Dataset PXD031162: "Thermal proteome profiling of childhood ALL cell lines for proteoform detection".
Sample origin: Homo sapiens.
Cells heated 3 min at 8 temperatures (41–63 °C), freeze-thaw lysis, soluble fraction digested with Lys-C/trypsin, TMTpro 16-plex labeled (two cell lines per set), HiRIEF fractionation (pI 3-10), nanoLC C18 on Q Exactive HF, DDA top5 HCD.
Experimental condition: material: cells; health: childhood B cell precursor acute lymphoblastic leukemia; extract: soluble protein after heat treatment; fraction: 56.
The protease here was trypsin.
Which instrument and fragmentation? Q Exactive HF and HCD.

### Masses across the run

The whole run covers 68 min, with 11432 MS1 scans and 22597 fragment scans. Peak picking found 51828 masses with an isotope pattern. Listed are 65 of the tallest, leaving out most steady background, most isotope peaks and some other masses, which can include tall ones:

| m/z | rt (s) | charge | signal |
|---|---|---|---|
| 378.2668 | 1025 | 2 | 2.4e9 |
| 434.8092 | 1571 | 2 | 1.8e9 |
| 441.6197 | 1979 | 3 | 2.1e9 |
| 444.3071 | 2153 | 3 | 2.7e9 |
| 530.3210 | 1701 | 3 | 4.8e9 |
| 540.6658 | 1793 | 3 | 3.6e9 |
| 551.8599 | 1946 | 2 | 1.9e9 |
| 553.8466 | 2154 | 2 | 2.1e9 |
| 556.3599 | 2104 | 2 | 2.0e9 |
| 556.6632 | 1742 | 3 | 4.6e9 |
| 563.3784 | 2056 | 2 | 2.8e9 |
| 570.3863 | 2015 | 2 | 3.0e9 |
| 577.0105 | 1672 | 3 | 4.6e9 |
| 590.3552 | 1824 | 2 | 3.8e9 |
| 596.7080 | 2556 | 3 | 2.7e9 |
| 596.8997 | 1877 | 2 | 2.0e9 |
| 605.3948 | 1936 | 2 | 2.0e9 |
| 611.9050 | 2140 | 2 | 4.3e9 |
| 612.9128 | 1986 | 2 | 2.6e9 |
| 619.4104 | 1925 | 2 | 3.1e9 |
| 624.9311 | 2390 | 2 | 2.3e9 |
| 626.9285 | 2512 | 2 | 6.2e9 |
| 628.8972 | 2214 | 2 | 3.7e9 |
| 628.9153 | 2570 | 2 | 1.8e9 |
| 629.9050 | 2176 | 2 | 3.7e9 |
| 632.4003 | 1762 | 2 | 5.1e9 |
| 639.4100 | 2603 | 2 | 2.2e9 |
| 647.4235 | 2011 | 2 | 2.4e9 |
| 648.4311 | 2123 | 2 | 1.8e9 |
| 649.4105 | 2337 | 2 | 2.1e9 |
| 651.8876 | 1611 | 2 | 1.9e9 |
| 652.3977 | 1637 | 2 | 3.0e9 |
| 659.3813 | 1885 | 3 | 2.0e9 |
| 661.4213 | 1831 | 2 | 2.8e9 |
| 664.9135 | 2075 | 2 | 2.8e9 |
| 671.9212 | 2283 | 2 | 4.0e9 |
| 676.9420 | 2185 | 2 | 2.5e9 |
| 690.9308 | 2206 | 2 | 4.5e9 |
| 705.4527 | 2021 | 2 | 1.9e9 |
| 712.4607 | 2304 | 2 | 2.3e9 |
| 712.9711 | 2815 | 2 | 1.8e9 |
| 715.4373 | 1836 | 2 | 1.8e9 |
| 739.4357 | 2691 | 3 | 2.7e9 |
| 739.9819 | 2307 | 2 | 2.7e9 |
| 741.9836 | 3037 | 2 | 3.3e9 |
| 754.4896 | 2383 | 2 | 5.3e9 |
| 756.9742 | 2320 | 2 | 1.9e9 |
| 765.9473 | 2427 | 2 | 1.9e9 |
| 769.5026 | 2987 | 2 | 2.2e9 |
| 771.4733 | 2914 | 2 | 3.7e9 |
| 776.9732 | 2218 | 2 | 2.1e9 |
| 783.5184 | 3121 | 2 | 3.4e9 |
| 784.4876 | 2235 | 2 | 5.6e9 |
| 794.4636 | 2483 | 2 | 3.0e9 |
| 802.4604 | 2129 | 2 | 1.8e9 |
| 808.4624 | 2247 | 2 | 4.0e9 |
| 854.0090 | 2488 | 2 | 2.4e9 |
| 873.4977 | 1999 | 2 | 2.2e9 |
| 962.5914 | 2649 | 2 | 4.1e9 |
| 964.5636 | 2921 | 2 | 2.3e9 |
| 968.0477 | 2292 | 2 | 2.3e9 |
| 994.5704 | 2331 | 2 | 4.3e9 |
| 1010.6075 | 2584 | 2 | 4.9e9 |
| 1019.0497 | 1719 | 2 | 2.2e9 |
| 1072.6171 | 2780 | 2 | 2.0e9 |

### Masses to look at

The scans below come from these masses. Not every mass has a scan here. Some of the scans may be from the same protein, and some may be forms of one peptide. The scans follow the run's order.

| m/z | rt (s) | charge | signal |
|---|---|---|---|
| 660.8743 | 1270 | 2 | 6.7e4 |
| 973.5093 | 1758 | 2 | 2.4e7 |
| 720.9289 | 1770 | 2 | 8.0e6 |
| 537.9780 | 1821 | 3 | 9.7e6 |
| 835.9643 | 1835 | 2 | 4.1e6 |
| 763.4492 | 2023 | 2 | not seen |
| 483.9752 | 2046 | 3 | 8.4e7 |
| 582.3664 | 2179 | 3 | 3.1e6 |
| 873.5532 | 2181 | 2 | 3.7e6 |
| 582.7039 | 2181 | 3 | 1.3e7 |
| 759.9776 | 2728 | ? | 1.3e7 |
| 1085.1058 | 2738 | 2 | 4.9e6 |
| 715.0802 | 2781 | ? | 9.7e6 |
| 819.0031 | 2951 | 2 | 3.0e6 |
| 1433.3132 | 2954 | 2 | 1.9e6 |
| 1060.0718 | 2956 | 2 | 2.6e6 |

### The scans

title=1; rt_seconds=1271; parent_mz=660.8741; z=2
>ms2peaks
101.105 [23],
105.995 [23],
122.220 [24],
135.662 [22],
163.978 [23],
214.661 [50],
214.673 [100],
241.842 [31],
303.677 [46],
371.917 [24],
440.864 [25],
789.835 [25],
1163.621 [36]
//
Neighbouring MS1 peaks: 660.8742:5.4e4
Fragment assignments: none
First choice: unknown

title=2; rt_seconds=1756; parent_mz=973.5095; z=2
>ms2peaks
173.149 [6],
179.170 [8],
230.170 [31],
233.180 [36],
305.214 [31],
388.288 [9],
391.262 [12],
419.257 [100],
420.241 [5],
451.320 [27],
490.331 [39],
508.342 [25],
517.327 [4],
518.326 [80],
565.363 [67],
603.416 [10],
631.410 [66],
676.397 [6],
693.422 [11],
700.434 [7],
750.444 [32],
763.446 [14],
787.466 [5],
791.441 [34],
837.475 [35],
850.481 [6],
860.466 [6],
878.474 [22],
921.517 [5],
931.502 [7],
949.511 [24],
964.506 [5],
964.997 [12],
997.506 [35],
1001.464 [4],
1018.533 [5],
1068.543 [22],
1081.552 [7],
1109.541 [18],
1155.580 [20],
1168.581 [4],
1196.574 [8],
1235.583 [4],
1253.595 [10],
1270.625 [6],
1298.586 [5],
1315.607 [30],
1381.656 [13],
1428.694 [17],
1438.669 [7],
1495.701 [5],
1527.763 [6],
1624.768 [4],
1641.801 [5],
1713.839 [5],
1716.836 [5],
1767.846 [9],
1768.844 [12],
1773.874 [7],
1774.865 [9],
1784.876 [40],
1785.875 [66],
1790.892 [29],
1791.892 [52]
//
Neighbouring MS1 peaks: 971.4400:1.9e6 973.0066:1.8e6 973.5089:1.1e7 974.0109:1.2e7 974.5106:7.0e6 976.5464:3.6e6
Fragment assignments: 451.320 [y(1)]; 508.342 [y(2)]; 565.363 [y(3)]; 693.422 [y(4)]; 750.444 [y(5)]; 837.475 [y(6)]; 997.506 [y(7)]; 1068.543 [y(8)]; 1155.580 [y(9)]; 1315.607 [y(10)]; 1428.694 [y(11)]; 1527.763 [y(12)]; 419.257 [b(1)]; 518.326 [b(2)]; 631.410 [b(3)]; 791.441 [b(4)]; 878.474 [b(5)]; 949.511 [b(6)]; 1109.541 [b(7)]; 1196.574 [b(8)]; 1253.595 [b(9)]; 1381.656 [b(10)]; 1438.669 [b(11)]; 1495.701 [b(12)]; 676.397 [y(4)-NH3]; 1298.586 [y(10)-NH3]; 860.466 [b(5)-H2O]; 931.502 [b(6)-H2O]; 1235.583 [b(9)-H2O]; 391.262 [a(1)]; 490.331 [a(2)]; 603.416 [a(3)]; 763.446 [a(4)]; 850.481 [a(5)]; 921.517 [a(6)]; 1081.552 [a(7)]; 1168.581 [a(8)]; 964.506 [precursor-H2O^2+]; 964.997 [precursor-NH3^2+]; 305.214 [intact tag]
First choice: [+304.2071]-NVLC[+57.0215]SAC[+57.0215]SGQGGK[+304.2071]
Confidence: near certain, 99%
Protein: DnaJ homolog subfamily A member 2 (DNAJA2, O60884)

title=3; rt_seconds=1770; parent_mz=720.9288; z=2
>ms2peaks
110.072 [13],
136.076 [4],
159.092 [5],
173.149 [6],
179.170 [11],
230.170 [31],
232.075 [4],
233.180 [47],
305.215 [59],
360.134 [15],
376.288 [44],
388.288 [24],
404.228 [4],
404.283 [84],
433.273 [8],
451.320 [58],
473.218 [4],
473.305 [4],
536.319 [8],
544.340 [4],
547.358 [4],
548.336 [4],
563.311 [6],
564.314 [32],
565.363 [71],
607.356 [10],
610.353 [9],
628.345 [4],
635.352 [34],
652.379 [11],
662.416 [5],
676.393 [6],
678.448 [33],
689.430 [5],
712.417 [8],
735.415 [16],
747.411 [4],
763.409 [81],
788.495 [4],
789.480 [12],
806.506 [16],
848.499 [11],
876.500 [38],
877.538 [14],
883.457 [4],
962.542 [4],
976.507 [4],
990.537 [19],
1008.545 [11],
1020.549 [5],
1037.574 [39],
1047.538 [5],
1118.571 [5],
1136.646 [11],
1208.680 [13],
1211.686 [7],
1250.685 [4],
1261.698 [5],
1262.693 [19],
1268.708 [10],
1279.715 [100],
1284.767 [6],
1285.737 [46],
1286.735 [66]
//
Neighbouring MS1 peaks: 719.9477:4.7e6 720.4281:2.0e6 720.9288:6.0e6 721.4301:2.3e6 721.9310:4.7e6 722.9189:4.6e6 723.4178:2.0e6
Fragment assignments: 451.320 [y(1)]; 565.363 [y(2)]; 678.448 [y(3)]; 806.506 [y(4)]; 877.538 [y(5)]; 1037.574 [y(6)]; 404.283 [b(1)]; 564.314 [b(2)]; 635.352 [b(3)]; 763.409 [b(4)]; 876.500 [b(5)]; 990.537 [b(6)]; 548.336 [y(2)-NH3]; 788.495 [y(4)-H2O]; 789.480 [y(4)-NH3]; 1020.549 [y(6)-NH3]; 376.288 [a(1)]; 536.319 [a(2)]; 607.356 [a(3)]; 735.415 [a(4)]; 848.499 [a(5)]; 962.542 [a(6)]; 712.417 [precursor-NH3^2+]; 232.075 [int. C[+57.0215]A]; 360.134 [int. C[+57.0215]AQ]; 473.218 [int. C[+57.0215]AQI]; 305.215 [intact tag]
First choice: [+304.2071]-VC[+57.0215]AQINK[+304.2071]
Confidence: near certain, 99%
Protein: Caspase-8 (CASP8, Q14790)

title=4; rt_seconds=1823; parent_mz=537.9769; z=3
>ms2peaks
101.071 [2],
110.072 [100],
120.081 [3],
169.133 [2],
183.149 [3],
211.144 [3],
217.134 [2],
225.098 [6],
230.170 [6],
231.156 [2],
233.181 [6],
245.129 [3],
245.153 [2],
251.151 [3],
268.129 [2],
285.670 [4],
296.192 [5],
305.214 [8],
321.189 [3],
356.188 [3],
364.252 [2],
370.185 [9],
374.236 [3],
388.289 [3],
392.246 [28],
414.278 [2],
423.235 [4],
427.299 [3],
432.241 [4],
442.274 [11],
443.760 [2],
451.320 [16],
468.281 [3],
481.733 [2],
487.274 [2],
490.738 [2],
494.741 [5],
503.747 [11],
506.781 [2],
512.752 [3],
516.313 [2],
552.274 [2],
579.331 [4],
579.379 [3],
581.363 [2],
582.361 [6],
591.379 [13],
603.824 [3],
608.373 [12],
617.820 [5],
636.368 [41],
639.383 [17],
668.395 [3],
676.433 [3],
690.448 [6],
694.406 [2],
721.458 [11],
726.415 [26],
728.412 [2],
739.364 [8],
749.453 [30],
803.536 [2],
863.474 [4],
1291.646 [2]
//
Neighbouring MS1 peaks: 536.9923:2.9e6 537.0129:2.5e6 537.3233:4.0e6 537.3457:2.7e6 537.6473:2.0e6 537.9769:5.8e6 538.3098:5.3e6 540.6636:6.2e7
Fragment assignments: 451.320 [y(1)]; 582.361 [y(2)]; 639.383 [y(3)]; 726.415 [y(4)]; 863.474 [y(5)]; 432.241 [y(5)^2+]; 392.246 [b(1)]; 636.368 [b(3)]; 749.453 [b(4)]; 443.760 [b(5)^2+]; 487.274 [b(6)^2+]; 423.235 [y(5)-H2O^2+]; 506.781 [b(7)-H2O^2+]; 364.252 [a(1)]; 608.373 [a(3)]; 721.458 [a(4)]; 217.134 [int. PF-CO]; 225.098 [int. HS]; 245.129 [int. PF]; 251.151 [int. LH]; 110.072 [imm(H)]; 120.081 [imm(F)]; 305.214 [intact tag]
First choice: [+304.2071]-SPFLHSGMK[+304.2071]
Confidence: near certain, 99%
Protein: AT-rich interactive domain-containing protein 1A (ARID1A, O14497)

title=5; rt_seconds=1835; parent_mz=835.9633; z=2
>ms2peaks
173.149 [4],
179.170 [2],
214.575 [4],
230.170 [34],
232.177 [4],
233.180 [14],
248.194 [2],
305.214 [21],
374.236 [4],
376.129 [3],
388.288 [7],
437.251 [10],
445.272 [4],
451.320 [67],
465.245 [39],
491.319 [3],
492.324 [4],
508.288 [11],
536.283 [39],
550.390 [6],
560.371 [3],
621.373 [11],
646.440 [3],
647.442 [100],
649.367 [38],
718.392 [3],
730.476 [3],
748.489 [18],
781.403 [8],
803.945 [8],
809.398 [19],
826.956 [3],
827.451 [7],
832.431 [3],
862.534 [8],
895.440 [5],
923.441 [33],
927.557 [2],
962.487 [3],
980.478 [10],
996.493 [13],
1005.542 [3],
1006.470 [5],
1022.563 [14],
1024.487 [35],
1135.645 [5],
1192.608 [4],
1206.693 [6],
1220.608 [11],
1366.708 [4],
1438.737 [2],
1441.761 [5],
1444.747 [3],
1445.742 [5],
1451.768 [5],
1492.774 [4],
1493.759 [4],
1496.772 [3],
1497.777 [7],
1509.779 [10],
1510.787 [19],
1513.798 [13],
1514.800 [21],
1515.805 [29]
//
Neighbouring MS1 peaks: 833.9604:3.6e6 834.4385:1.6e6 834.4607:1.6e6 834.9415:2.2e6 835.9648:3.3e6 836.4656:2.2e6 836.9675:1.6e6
Fragment assignments: 451.320 [y(1)]; 550.390 [y(2)]; 647.442 [y(3)]; 748.489 [y(4)]; 862.534 [y(5)]; 1022.563 [y(6)]; 1135.645 [y(7)]; 1206.693 [y(8)]; 465.245 [b(1)]; 536.283 [b(2)]; 649.367 [b(3)]; 809.398 [b(4)]; 923.441 [b(5)]; 1024.487 [b(6)]; 1220.608 [b(8)]; 730.476 [y(4)-H2O]; 1005.542 [y(6)-NH3]; 1006.470 [b(6)-H2O]; 437.251 [a(1)]; 508.288 [a(2)]; 621.373 [a(3)]; 781.403 [a(4)]; 895.440 [a(5)]; 996.493 [a(6)]; 1192.608 [a(8)]; 826.956 [precursor-H2O^2+]; 827.451 [precursor-NH3^2+]; 376.129 [int. C[+57.0215]NT]; 305.214 [intact tag]
First choice: [+304.2071]-C[+57.0215]ALC[+57.0215]NTPVK[+304.2071]
Confidence: near certain, 99%
Protein: Zinc finger protein 830 (ZNF830, Q96NB3)

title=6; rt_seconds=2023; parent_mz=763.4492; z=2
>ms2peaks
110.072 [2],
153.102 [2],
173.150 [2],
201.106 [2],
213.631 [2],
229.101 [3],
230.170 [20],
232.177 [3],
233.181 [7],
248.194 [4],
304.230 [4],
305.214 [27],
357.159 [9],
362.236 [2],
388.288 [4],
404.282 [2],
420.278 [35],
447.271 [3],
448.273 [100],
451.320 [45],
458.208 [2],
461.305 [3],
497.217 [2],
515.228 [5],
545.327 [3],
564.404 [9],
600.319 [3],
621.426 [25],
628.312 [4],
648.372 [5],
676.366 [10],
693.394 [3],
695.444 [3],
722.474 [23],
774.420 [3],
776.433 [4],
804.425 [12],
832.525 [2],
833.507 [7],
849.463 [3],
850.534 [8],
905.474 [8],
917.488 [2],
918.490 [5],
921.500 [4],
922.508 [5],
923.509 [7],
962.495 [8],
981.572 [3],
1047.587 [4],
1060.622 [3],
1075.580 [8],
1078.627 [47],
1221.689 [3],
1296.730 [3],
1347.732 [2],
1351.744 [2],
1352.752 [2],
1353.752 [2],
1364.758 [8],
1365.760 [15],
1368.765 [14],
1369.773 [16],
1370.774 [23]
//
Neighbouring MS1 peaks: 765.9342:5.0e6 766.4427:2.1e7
Fragment assignments: 451.320 [y(1)]; 564.404 [y(2)]; 621.426 [y(3)]; 722.474 [y(4)]; 850.534 [y(5)]; 981.572 [y(6)]; 1078.627 [y(7)]; 448.273 [b(1)]; 545.327 [b(2)]; 676.366 [b(3)]; 804.425 [b(4)]; 905.474 [b(5)]; 962.495 [b(6)]; 1075.580 [b(7)]; 832.525 [y(5)-H2O]; 833.507 [y(5)-NH3]; 1060.622 [y(7)-H2O]; 420.278 [a(1)]; 648.372 [a(3)]; 776.433 [a(4)]; 1047.587 [a(7)]; 201.106 [int. PM-CO]; 229.101 [int. PM]; 357.159 [int. PMQ]; 458.208 [int. PMQT]; 515.228 [int. PMQTG]; 628.312 [int. PMQTGI]; 305.214 [intact tag]
First choice: [+304.2071]-E[+14.0157]PMQTGIK[+304.2071]
Confidence: very likely, 90%
Protein: ATP synthase F(1) complex subunit alpha, mitochondrial (ATP5F1A, P25705)

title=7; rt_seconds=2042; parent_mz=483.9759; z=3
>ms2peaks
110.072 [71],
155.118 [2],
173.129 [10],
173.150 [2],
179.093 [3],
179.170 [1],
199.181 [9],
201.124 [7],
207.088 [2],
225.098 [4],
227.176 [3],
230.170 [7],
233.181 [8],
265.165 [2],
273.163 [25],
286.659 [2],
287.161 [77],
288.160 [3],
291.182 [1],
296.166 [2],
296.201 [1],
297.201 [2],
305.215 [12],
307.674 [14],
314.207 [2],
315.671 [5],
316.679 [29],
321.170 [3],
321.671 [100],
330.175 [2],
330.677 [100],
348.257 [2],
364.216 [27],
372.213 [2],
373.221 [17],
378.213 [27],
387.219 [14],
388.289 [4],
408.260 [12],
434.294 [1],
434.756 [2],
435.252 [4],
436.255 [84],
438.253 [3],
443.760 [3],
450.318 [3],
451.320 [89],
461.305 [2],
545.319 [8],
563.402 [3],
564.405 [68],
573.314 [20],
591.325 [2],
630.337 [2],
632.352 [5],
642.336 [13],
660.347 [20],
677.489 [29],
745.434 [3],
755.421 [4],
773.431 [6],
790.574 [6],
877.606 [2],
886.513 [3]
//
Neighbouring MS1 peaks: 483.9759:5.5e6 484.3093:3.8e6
Fragment assignments: 451.320 [y(1)]; 564.405 [y(2)]; 677.489 [y(3)]; 790.574 [y(4)]; 877.606 [y(5)]; 436.255 [b(1)]; 573.314 [b(2)]; 287.161 [b(2)^2+]; 660.347 [b(3)]; 330.677 [b(3)^2+]; 773.431 [b(4)]; 387.219 [b(4)^2+]; 886.513 [b(5)]; 443.760 [b(5)^2+]; 434.294 [y(1)-NH3]; 642.336 [b(3)-H2O]; 321.671 [b(3)-H2O^2+]; 755.421 [b(4)-H2O]; 378.213 [b(4)-H2O^2+]; 434.756 [b(5)-H2O^2+]; 408.260 [a(1)]; 545.319 [a(2)]; 632.352 [a(3)]; 745.434 [a(4)]; 173.129 [int. SL-CO]; 199.181 [int. LL-CO]; 201.124 [int. SL]; 207.088 [int. HS-H2O]; 225.098 [int. HS]; 227.176 [int. LL]; 314.207 [int. SLL]; 110.072 [imm(H)]; 305.215 [intact tag]
First choice: [+304.2071]-MHSLLIK[+304.2071]
Confidence: near certain, 99%
Protein: Coatomer subunit alpha (COPA, P53621)

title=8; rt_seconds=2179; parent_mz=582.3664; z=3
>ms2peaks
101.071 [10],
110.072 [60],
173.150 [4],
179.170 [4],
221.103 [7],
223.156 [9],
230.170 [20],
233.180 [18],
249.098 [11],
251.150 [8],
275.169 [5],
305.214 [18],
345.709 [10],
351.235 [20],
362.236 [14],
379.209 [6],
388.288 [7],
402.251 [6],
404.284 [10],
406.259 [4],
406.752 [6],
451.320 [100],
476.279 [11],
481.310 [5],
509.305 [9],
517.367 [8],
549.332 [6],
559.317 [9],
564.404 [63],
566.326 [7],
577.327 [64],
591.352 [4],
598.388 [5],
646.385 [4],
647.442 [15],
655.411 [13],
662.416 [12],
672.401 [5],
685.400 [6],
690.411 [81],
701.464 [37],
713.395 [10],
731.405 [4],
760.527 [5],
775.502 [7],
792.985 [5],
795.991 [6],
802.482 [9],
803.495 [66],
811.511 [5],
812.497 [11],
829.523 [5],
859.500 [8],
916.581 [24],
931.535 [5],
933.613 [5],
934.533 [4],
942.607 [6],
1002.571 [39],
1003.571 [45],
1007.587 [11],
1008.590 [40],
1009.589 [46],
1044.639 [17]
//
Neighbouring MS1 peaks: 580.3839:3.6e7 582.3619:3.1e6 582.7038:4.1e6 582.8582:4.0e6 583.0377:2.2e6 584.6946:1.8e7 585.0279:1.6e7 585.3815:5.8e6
Fragment assignments: 451.320 [y(1)]; 564.404 [y(2)]; 701.464 [y(3)]; 351.235 [y(3)^2+]; 829.523 [y(4)]; 942.607 [y(5)]; 362.236 [b(1)]; 476.279 [b(2)]; 577.327 [b(3)]; 690.411 [b(4)]; 803.495 [b(5)]; 916.581 [b(6)]; 1044.639 [b(7)]; 591.352 [b(8)^2+]; 811.511 [y(4)-H2O]; 812.497 [y(4)-NH3]; 406.752 [y(4)-NH3^2+]; 559.317 [b(3)-H2O]; 672.401 [b(4)-H2O]; 549.332 [a(3)]; 662.416 [a(4)]; 775.502 [a(5)]; 223.156 [int. HL-CO]; 251.150 [int. HL]; 379.209 [int. LQH]; 101.071 [imm(Q)]; 110.072 [imm(H)]; 305.214 [intact tag]
First choice: [+304.2071]-GNTLLLQHLK[+304.2071]
Confidence: very likely, 90%
Protein: Ubiquitin-conjugating enzyme E2 Q1 (UBE2Q1, Q7Z7E8)

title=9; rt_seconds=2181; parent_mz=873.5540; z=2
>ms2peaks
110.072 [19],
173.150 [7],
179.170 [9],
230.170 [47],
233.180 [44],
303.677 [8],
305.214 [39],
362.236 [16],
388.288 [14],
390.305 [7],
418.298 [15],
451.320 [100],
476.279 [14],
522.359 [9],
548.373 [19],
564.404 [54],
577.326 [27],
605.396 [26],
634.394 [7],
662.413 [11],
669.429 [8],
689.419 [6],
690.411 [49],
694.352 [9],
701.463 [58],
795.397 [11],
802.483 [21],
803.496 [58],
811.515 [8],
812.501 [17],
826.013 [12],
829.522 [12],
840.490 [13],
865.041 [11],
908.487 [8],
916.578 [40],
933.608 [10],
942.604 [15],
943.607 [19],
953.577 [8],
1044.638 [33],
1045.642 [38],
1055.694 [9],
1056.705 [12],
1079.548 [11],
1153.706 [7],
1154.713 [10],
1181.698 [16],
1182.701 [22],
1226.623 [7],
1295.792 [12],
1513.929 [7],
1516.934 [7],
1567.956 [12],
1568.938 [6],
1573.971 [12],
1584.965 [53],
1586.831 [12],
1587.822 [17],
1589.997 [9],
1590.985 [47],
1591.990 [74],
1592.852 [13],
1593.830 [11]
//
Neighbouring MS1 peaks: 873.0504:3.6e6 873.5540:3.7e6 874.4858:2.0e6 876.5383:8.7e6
Fragment assignments: 451.320 [y(1)]; 564.404 [y(2)]; 701.463 [y(3)]; 829.522 [y(4)]; 942.604 [y(5)]; 1055.694 [y(6)]; 362.236 [b(1)]; 476.279 [b(2)]; 577.326 [b(3)]; 690.411 [b(4)]; 803.496 [b(5)]; 916.578 [b(6)]; 1044.638 [b(7)]; 1181.698 [b(8)]; 811.515 [y(4)-H2O]; 812.501 [y(4)-NH3]; 662.413 [a(4)]; 1153.706 [a(8)]; 110.072 [imm(H)]; 305.214 [intact tag]; 943.607 [y(5) 13C]; 1045.642 [b(7) 13C]; 1056.705 [y(6) 13C]; 1154.713 [a(8) 13C]; 1182.701 [b(8) 13C]
First choice: [+304.2071]-GNTLLLQHLK[+304.2071] isolated at M+1
Confidence: near certain, 99%
Protein: Ubiquitin-conjugating enzyme E2 Q1 (UBE2Q1, Q7Z7E8)

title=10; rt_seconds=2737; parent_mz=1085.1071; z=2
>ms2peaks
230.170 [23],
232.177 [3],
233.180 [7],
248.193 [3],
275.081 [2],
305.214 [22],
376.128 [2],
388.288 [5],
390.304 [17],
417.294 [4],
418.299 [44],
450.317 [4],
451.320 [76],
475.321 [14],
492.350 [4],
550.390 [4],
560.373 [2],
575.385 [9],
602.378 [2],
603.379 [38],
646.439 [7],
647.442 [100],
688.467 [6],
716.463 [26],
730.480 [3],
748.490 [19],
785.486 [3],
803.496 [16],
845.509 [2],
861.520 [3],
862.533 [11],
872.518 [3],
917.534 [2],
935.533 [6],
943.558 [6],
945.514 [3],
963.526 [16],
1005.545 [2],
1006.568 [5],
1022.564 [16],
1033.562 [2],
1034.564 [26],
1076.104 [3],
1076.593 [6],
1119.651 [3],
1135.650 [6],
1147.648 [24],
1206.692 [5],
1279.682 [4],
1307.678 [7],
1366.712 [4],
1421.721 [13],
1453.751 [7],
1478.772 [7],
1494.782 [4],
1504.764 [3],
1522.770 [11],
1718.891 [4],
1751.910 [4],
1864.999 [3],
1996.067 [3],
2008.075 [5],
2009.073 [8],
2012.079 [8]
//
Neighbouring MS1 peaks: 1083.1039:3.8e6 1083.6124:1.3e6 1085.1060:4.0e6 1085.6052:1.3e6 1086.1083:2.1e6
Relative to scan 5, the neutral mass is about 498.29 Da heavier. Shared peaks include that scan's y(1), y(2), y(3), y(4), y(5), y(6), y(7) and y(8). Shifted by that mass: scan 5's b(1) to 963.526 (b(6) here), b(2) to 1034.564 (b(7) here), b(3) to 1147.648 (b(8) here), b(4) to 1307.678 (b(9) here), b(5) to 1421.721 (b(10) here).
Fragment assignments: 451.320 [y(1)]; 550.390 [y(2)]; 647.442 [y(3)]; 748.490 [y(4)]; 862.533 [y(5)]; 1022.564 [y(6)]; 1135.650 [y(7)]; 1206.692 [y(8)]; 1366.712 [y(9)]; 1453.751 [y(10)]; 1751.910 [y(13)]; 418.299 [b(1)]; 475.321 [b(2)]; 603.379 [b(3)]; 716.463 [b(4)]; 803.496 [b(5)]; 963.526 [b(6)]; 1034.564 [b(7)]; 1147.648 [b(8)]; 1307.678 [b(9)]; 1421.721 [b(10)]; 1522.770 [b(11)]; 1718.891 [b(13)]; 730.480 [y(4)-H2O]; 845.509 [y(5)-NH3]; 1005.545 [y(6)-NH3]; 785.486 [b(5)-H2O]; 945.514 [b(6)-H2O]; 1504.764 [b(11)-H2O]; 390.304 [a(1)]; 575.385 [a(3)]; 688.467 [a(4)]; 935.533 [a(6)]; 1006.568 [a(7)]; 1119.651 [a(8)]; 1279.682 [a(9)]; 1494.782 [a(11)]; 1076.104 [precursor-H2O^2+]; 1076.593 [precursor-NH3^2+]; 275.081 [int. C[+57.0215]N]; 376.128 [int. C[+57.0215]NT]; 305.214 [intact tag]
First choice: [+304.2071]-LGQLSC[+57.0215]ALC[+57.0215]NTPVK[+304.2071]
Confidence: near certain, 99%
Protein: Zinc finger protein 830 (ZNF830, Q96NB3)

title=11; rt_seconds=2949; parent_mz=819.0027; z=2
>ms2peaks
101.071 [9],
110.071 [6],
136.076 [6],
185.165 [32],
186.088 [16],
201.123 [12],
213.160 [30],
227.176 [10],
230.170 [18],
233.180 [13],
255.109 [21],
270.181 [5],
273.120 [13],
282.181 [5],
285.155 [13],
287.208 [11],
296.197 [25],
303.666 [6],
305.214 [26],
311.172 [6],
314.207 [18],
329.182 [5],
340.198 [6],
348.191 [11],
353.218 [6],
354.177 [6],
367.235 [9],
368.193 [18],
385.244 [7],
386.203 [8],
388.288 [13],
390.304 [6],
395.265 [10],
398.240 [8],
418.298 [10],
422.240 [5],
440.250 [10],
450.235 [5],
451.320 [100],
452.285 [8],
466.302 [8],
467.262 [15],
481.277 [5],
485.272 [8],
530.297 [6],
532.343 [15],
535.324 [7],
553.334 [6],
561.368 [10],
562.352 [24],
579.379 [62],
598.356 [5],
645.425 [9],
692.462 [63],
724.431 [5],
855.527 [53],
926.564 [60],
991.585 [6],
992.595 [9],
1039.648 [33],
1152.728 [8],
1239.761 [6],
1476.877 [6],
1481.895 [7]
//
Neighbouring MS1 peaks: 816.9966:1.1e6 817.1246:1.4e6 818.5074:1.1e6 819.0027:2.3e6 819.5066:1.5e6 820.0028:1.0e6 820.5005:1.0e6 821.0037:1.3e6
Fragment assignments: 451.320 [y(1)]; 579.379 [y(2)]; 692.462 [y(3)]; 855.527 [y(4)]; 926.564 [y(5)]; 1039.648 [y(6)]; 1152.728 [y(7)]; 1239.761 [y(8)]; 213.160 [b(2)]; 270.181 [b(3)]; 398.240 [b(4)]; 485.272 [b(5)]; 598.356 [b(6)]; 561.368 [y(2)-H2O]; 562.352 [y(2)-NH3]; 467.262 [b(5)-H2O]; 185.165 [a(2)]; 186.088 [int. GQ]; 201.123 [int. SI]; 227.176 [int. II]; 255.109 [int. GQS-H2O]; 273.120 [int. GQS]; 285.155 [int. VGQ]; 296.197 [int. SII-H2O]; 311.172 [int. QSI-H2O]; 314.207 [int. SII]; 329.182 [int. QSI]; 348.191 [int. IAY]; 385.244 [int. SIIA]; 386.203 [int. GQSI]; 101.071 [imm(Q)]; 136.076 [imm(Y)]; 305.214 [intact tag]
First choice: LVGQSIIAYLQK[+304.2071]
Confidence: near certain, 99%
Protein: Coatomer subunit alpha (COPA, P53621)

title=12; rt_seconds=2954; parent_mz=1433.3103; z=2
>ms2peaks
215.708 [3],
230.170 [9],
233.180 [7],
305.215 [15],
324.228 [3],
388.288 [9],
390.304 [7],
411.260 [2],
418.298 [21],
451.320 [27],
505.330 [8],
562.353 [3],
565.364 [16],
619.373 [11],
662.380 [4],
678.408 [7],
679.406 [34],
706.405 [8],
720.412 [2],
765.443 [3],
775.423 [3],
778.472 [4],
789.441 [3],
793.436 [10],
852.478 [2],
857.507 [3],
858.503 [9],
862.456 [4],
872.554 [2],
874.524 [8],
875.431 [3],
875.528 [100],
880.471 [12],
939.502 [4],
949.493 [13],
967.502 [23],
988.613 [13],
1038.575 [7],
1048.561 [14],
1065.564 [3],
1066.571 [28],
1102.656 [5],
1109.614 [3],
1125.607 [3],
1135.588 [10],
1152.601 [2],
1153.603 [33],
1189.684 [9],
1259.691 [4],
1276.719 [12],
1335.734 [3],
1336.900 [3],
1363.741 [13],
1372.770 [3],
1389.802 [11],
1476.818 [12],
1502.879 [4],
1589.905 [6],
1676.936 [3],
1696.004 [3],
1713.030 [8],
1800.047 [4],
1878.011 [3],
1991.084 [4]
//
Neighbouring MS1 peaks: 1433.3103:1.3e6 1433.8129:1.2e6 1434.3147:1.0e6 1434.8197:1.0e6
Fragment assignments: 451.320 [y(1)]; 565.364 [y(2)]; 679.406 [y(3)]; 778.472 [y(4)]; 875.528 [y(5)]; 988.613 [y(6)]; 1102.656 [y(7)]; 1189.684 [y(8)]; 1276.719 [y(9)]; 1389.802 [y(10)]; 1502.879 [y(11)]; 1713.030 [y(13)]; 1800.047 [y(14)]; 418.298 [b(1)]; 505.330 [b(2)]; 619.373 [b(3)]; 706.405 [b(4)]; 793.436 [b(5)]; 880.471 [b(6)]; 967.502 [b(7)]; 1066.571 [b(8)]; 1153.603 [b(9)]; 1363.741 [b(11)]; 1476.818 [b(12)]; 1589.905 [b(13)]; 1676.936 [b(14)]; 1878.011 [b(16)]; 1991.084 [b(17)]; 662.380 [y(3)-NH3]; 858.503 [y(5)-NH3]; 1259.691 [y(9)-NH3]; 1372.770 [y(10)-NH3]; 1696.004 [y(13)-NH3]; 775.423 [b(5)-H2O]; 862.456 [b(6)-H2O]; 949.493 [b(7)-H2O]; 1048.561 [b(8)-H2O]; 1135.588 [b(9)-H2O]; 390.304 [a(1)]; 678.408 [a(4)]; 765.443 [a(5)]; 852.478 [a(6)]; 939.502 [a(7)]; 1038.575 [a(8)]; 1125.607 [a(9)]; 324.228 [int. PLI]; 411.260 [int. SPLI]; 305.215 [intact tag]
First choice: [+304.2071]-LSNSSSSVSPLILSSNLPVNNK[+304.2071]
Confidence: near certain, 99%
Protein: Ashwin (C2orf49, Q9BVC5)

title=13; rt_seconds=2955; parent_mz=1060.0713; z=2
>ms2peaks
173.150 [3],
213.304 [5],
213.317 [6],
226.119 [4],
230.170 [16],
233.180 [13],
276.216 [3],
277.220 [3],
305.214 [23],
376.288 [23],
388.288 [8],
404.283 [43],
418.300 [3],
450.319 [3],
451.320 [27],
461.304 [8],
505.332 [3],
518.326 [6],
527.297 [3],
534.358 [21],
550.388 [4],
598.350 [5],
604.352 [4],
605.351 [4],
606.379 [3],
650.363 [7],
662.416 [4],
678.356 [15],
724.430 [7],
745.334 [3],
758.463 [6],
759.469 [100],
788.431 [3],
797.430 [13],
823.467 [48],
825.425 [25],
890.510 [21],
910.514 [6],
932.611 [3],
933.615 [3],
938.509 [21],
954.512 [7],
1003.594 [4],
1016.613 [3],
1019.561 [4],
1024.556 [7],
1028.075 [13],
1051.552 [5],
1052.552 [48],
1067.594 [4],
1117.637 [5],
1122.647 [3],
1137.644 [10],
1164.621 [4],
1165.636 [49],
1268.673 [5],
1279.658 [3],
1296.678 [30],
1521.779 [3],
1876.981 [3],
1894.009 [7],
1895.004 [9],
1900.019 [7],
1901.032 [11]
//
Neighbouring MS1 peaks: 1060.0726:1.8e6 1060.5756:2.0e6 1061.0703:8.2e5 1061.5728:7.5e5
Fragment assignments: 451.320 [y(1)]; 598.350 [y(2)]; 823.467 [y(4)]; 954.512 [y(5)]; 1067.594 [y(6)]; 404.283 [b(1)]; 461.304 [b(2)]; 518.326 [b(3)]; 678.356 [b(4)]; 825.425 [b(5)]; 938.509 [b(6)]; 1052.552 [b(7)]; 1165.636 [b(8)]; 1296.678 [b(9)]; 1521.779 [b(11)]; 534.358 [y(2)-CH4SO]; 662.416 [y(3)-CH4SO]; 759.469 [y(4)-CH4SO]; 890.510 [y(5)-CH4SO]; 1003.594 [y(6)-CH4SO]; 1117.637 [y(7)-CH4SO]; 1279.658 [b(9)-NH3]; 376.288 [a(1)]; 650.363 [a(4)]; 797.430 [a(5)]; 910.514 [a(6)]; 1024.556 [a(7)]; 1137.644 [a(8)]; 1028.075 [precursor-CH4SO^2+]; 1051.552 [precursor-NH3^2+]; 226.119 [int. PQ]; 305.214 [intact tag]
First choice: [+304.2071]-VGGC[+57.0215]FLNLMPQM[+15.9949]K[+304.2071]
Confidence: near certain, 99%
Protein: Rho guanine nucleotide exchange factor 7 (ARHGEF7, Q14155)

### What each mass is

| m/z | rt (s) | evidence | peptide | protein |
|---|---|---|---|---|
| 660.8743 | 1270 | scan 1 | unassigned | - |
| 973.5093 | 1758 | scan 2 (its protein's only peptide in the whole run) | [+304.2071]-NVLC[+57.0215]SAC[+57.0215]SGQGGK[+304.2071] | DNAJA2 (rests on one peptide) |
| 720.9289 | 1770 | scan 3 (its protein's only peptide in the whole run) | [+304.2071]-VC[+57.0215]AQINK[+304.2071] | CASP8 (rests on one peptide) |
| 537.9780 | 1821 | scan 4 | [+304.2071]-SPFLHSGMK[+304.2071] | ARID1A |
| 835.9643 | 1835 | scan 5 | [+304.2071]-C[+57.0215]ALC[+57.0215]NTPVK[+304.2071] | ZNF830 |
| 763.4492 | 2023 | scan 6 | [+304.2071]-E[+14.0157]PMQTGIK[+304.2071] | ATP5F1A |
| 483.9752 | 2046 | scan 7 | [+304.2071]-MHSLLIK[+304.2071] | COPA |
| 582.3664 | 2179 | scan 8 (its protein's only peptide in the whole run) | [+304.2071]-GNTLLLQHLK[+304.2071] | UBE2Q1 (rests on one peptide) |
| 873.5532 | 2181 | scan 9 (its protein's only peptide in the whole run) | [+304.2071]-GNTLLLQHLK[+304.2071] isolated at M+1 | UBE2Q1 (rests on one peptide) |
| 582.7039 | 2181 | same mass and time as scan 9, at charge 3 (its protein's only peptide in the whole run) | [+304.2071]-GNTLLLQHLK[+304.2071] isolated at M+1 | UBE2Q1 (rests on one peptide) |
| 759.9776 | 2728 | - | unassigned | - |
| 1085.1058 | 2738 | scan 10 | [+304.2071]-LGQLSC[+57.0215]ALC[+57.0215]NTPVK[+304.2071] | ZNF830 |
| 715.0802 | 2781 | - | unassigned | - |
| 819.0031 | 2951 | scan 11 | LVGQSIIAYLQK[+304.2071] | COPA |
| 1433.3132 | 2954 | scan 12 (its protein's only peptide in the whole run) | [+304.2071]-LSNSSSSVSPLILSSNLPVNNK[+304.2071] | C2orf49 (rests on one peptide) |
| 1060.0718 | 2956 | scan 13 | [+304.2071]-VGGC[+57.0215]FLNLMPQM[+15.9949]K[+304.2071] | ARHGEF7 |

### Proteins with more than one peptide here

- Scans 5 and 10: 2 peptides of Zinc finger protein 830 (ZNF830, Q96NB3). These scans cover residues 48-61 of its 372 residues.
- Scans 7 and 11: 2 peptides of Coatomer subunit alpha (COPA, P53621). These scans cover residues 432-438 and 620-631 of its 1224 residues.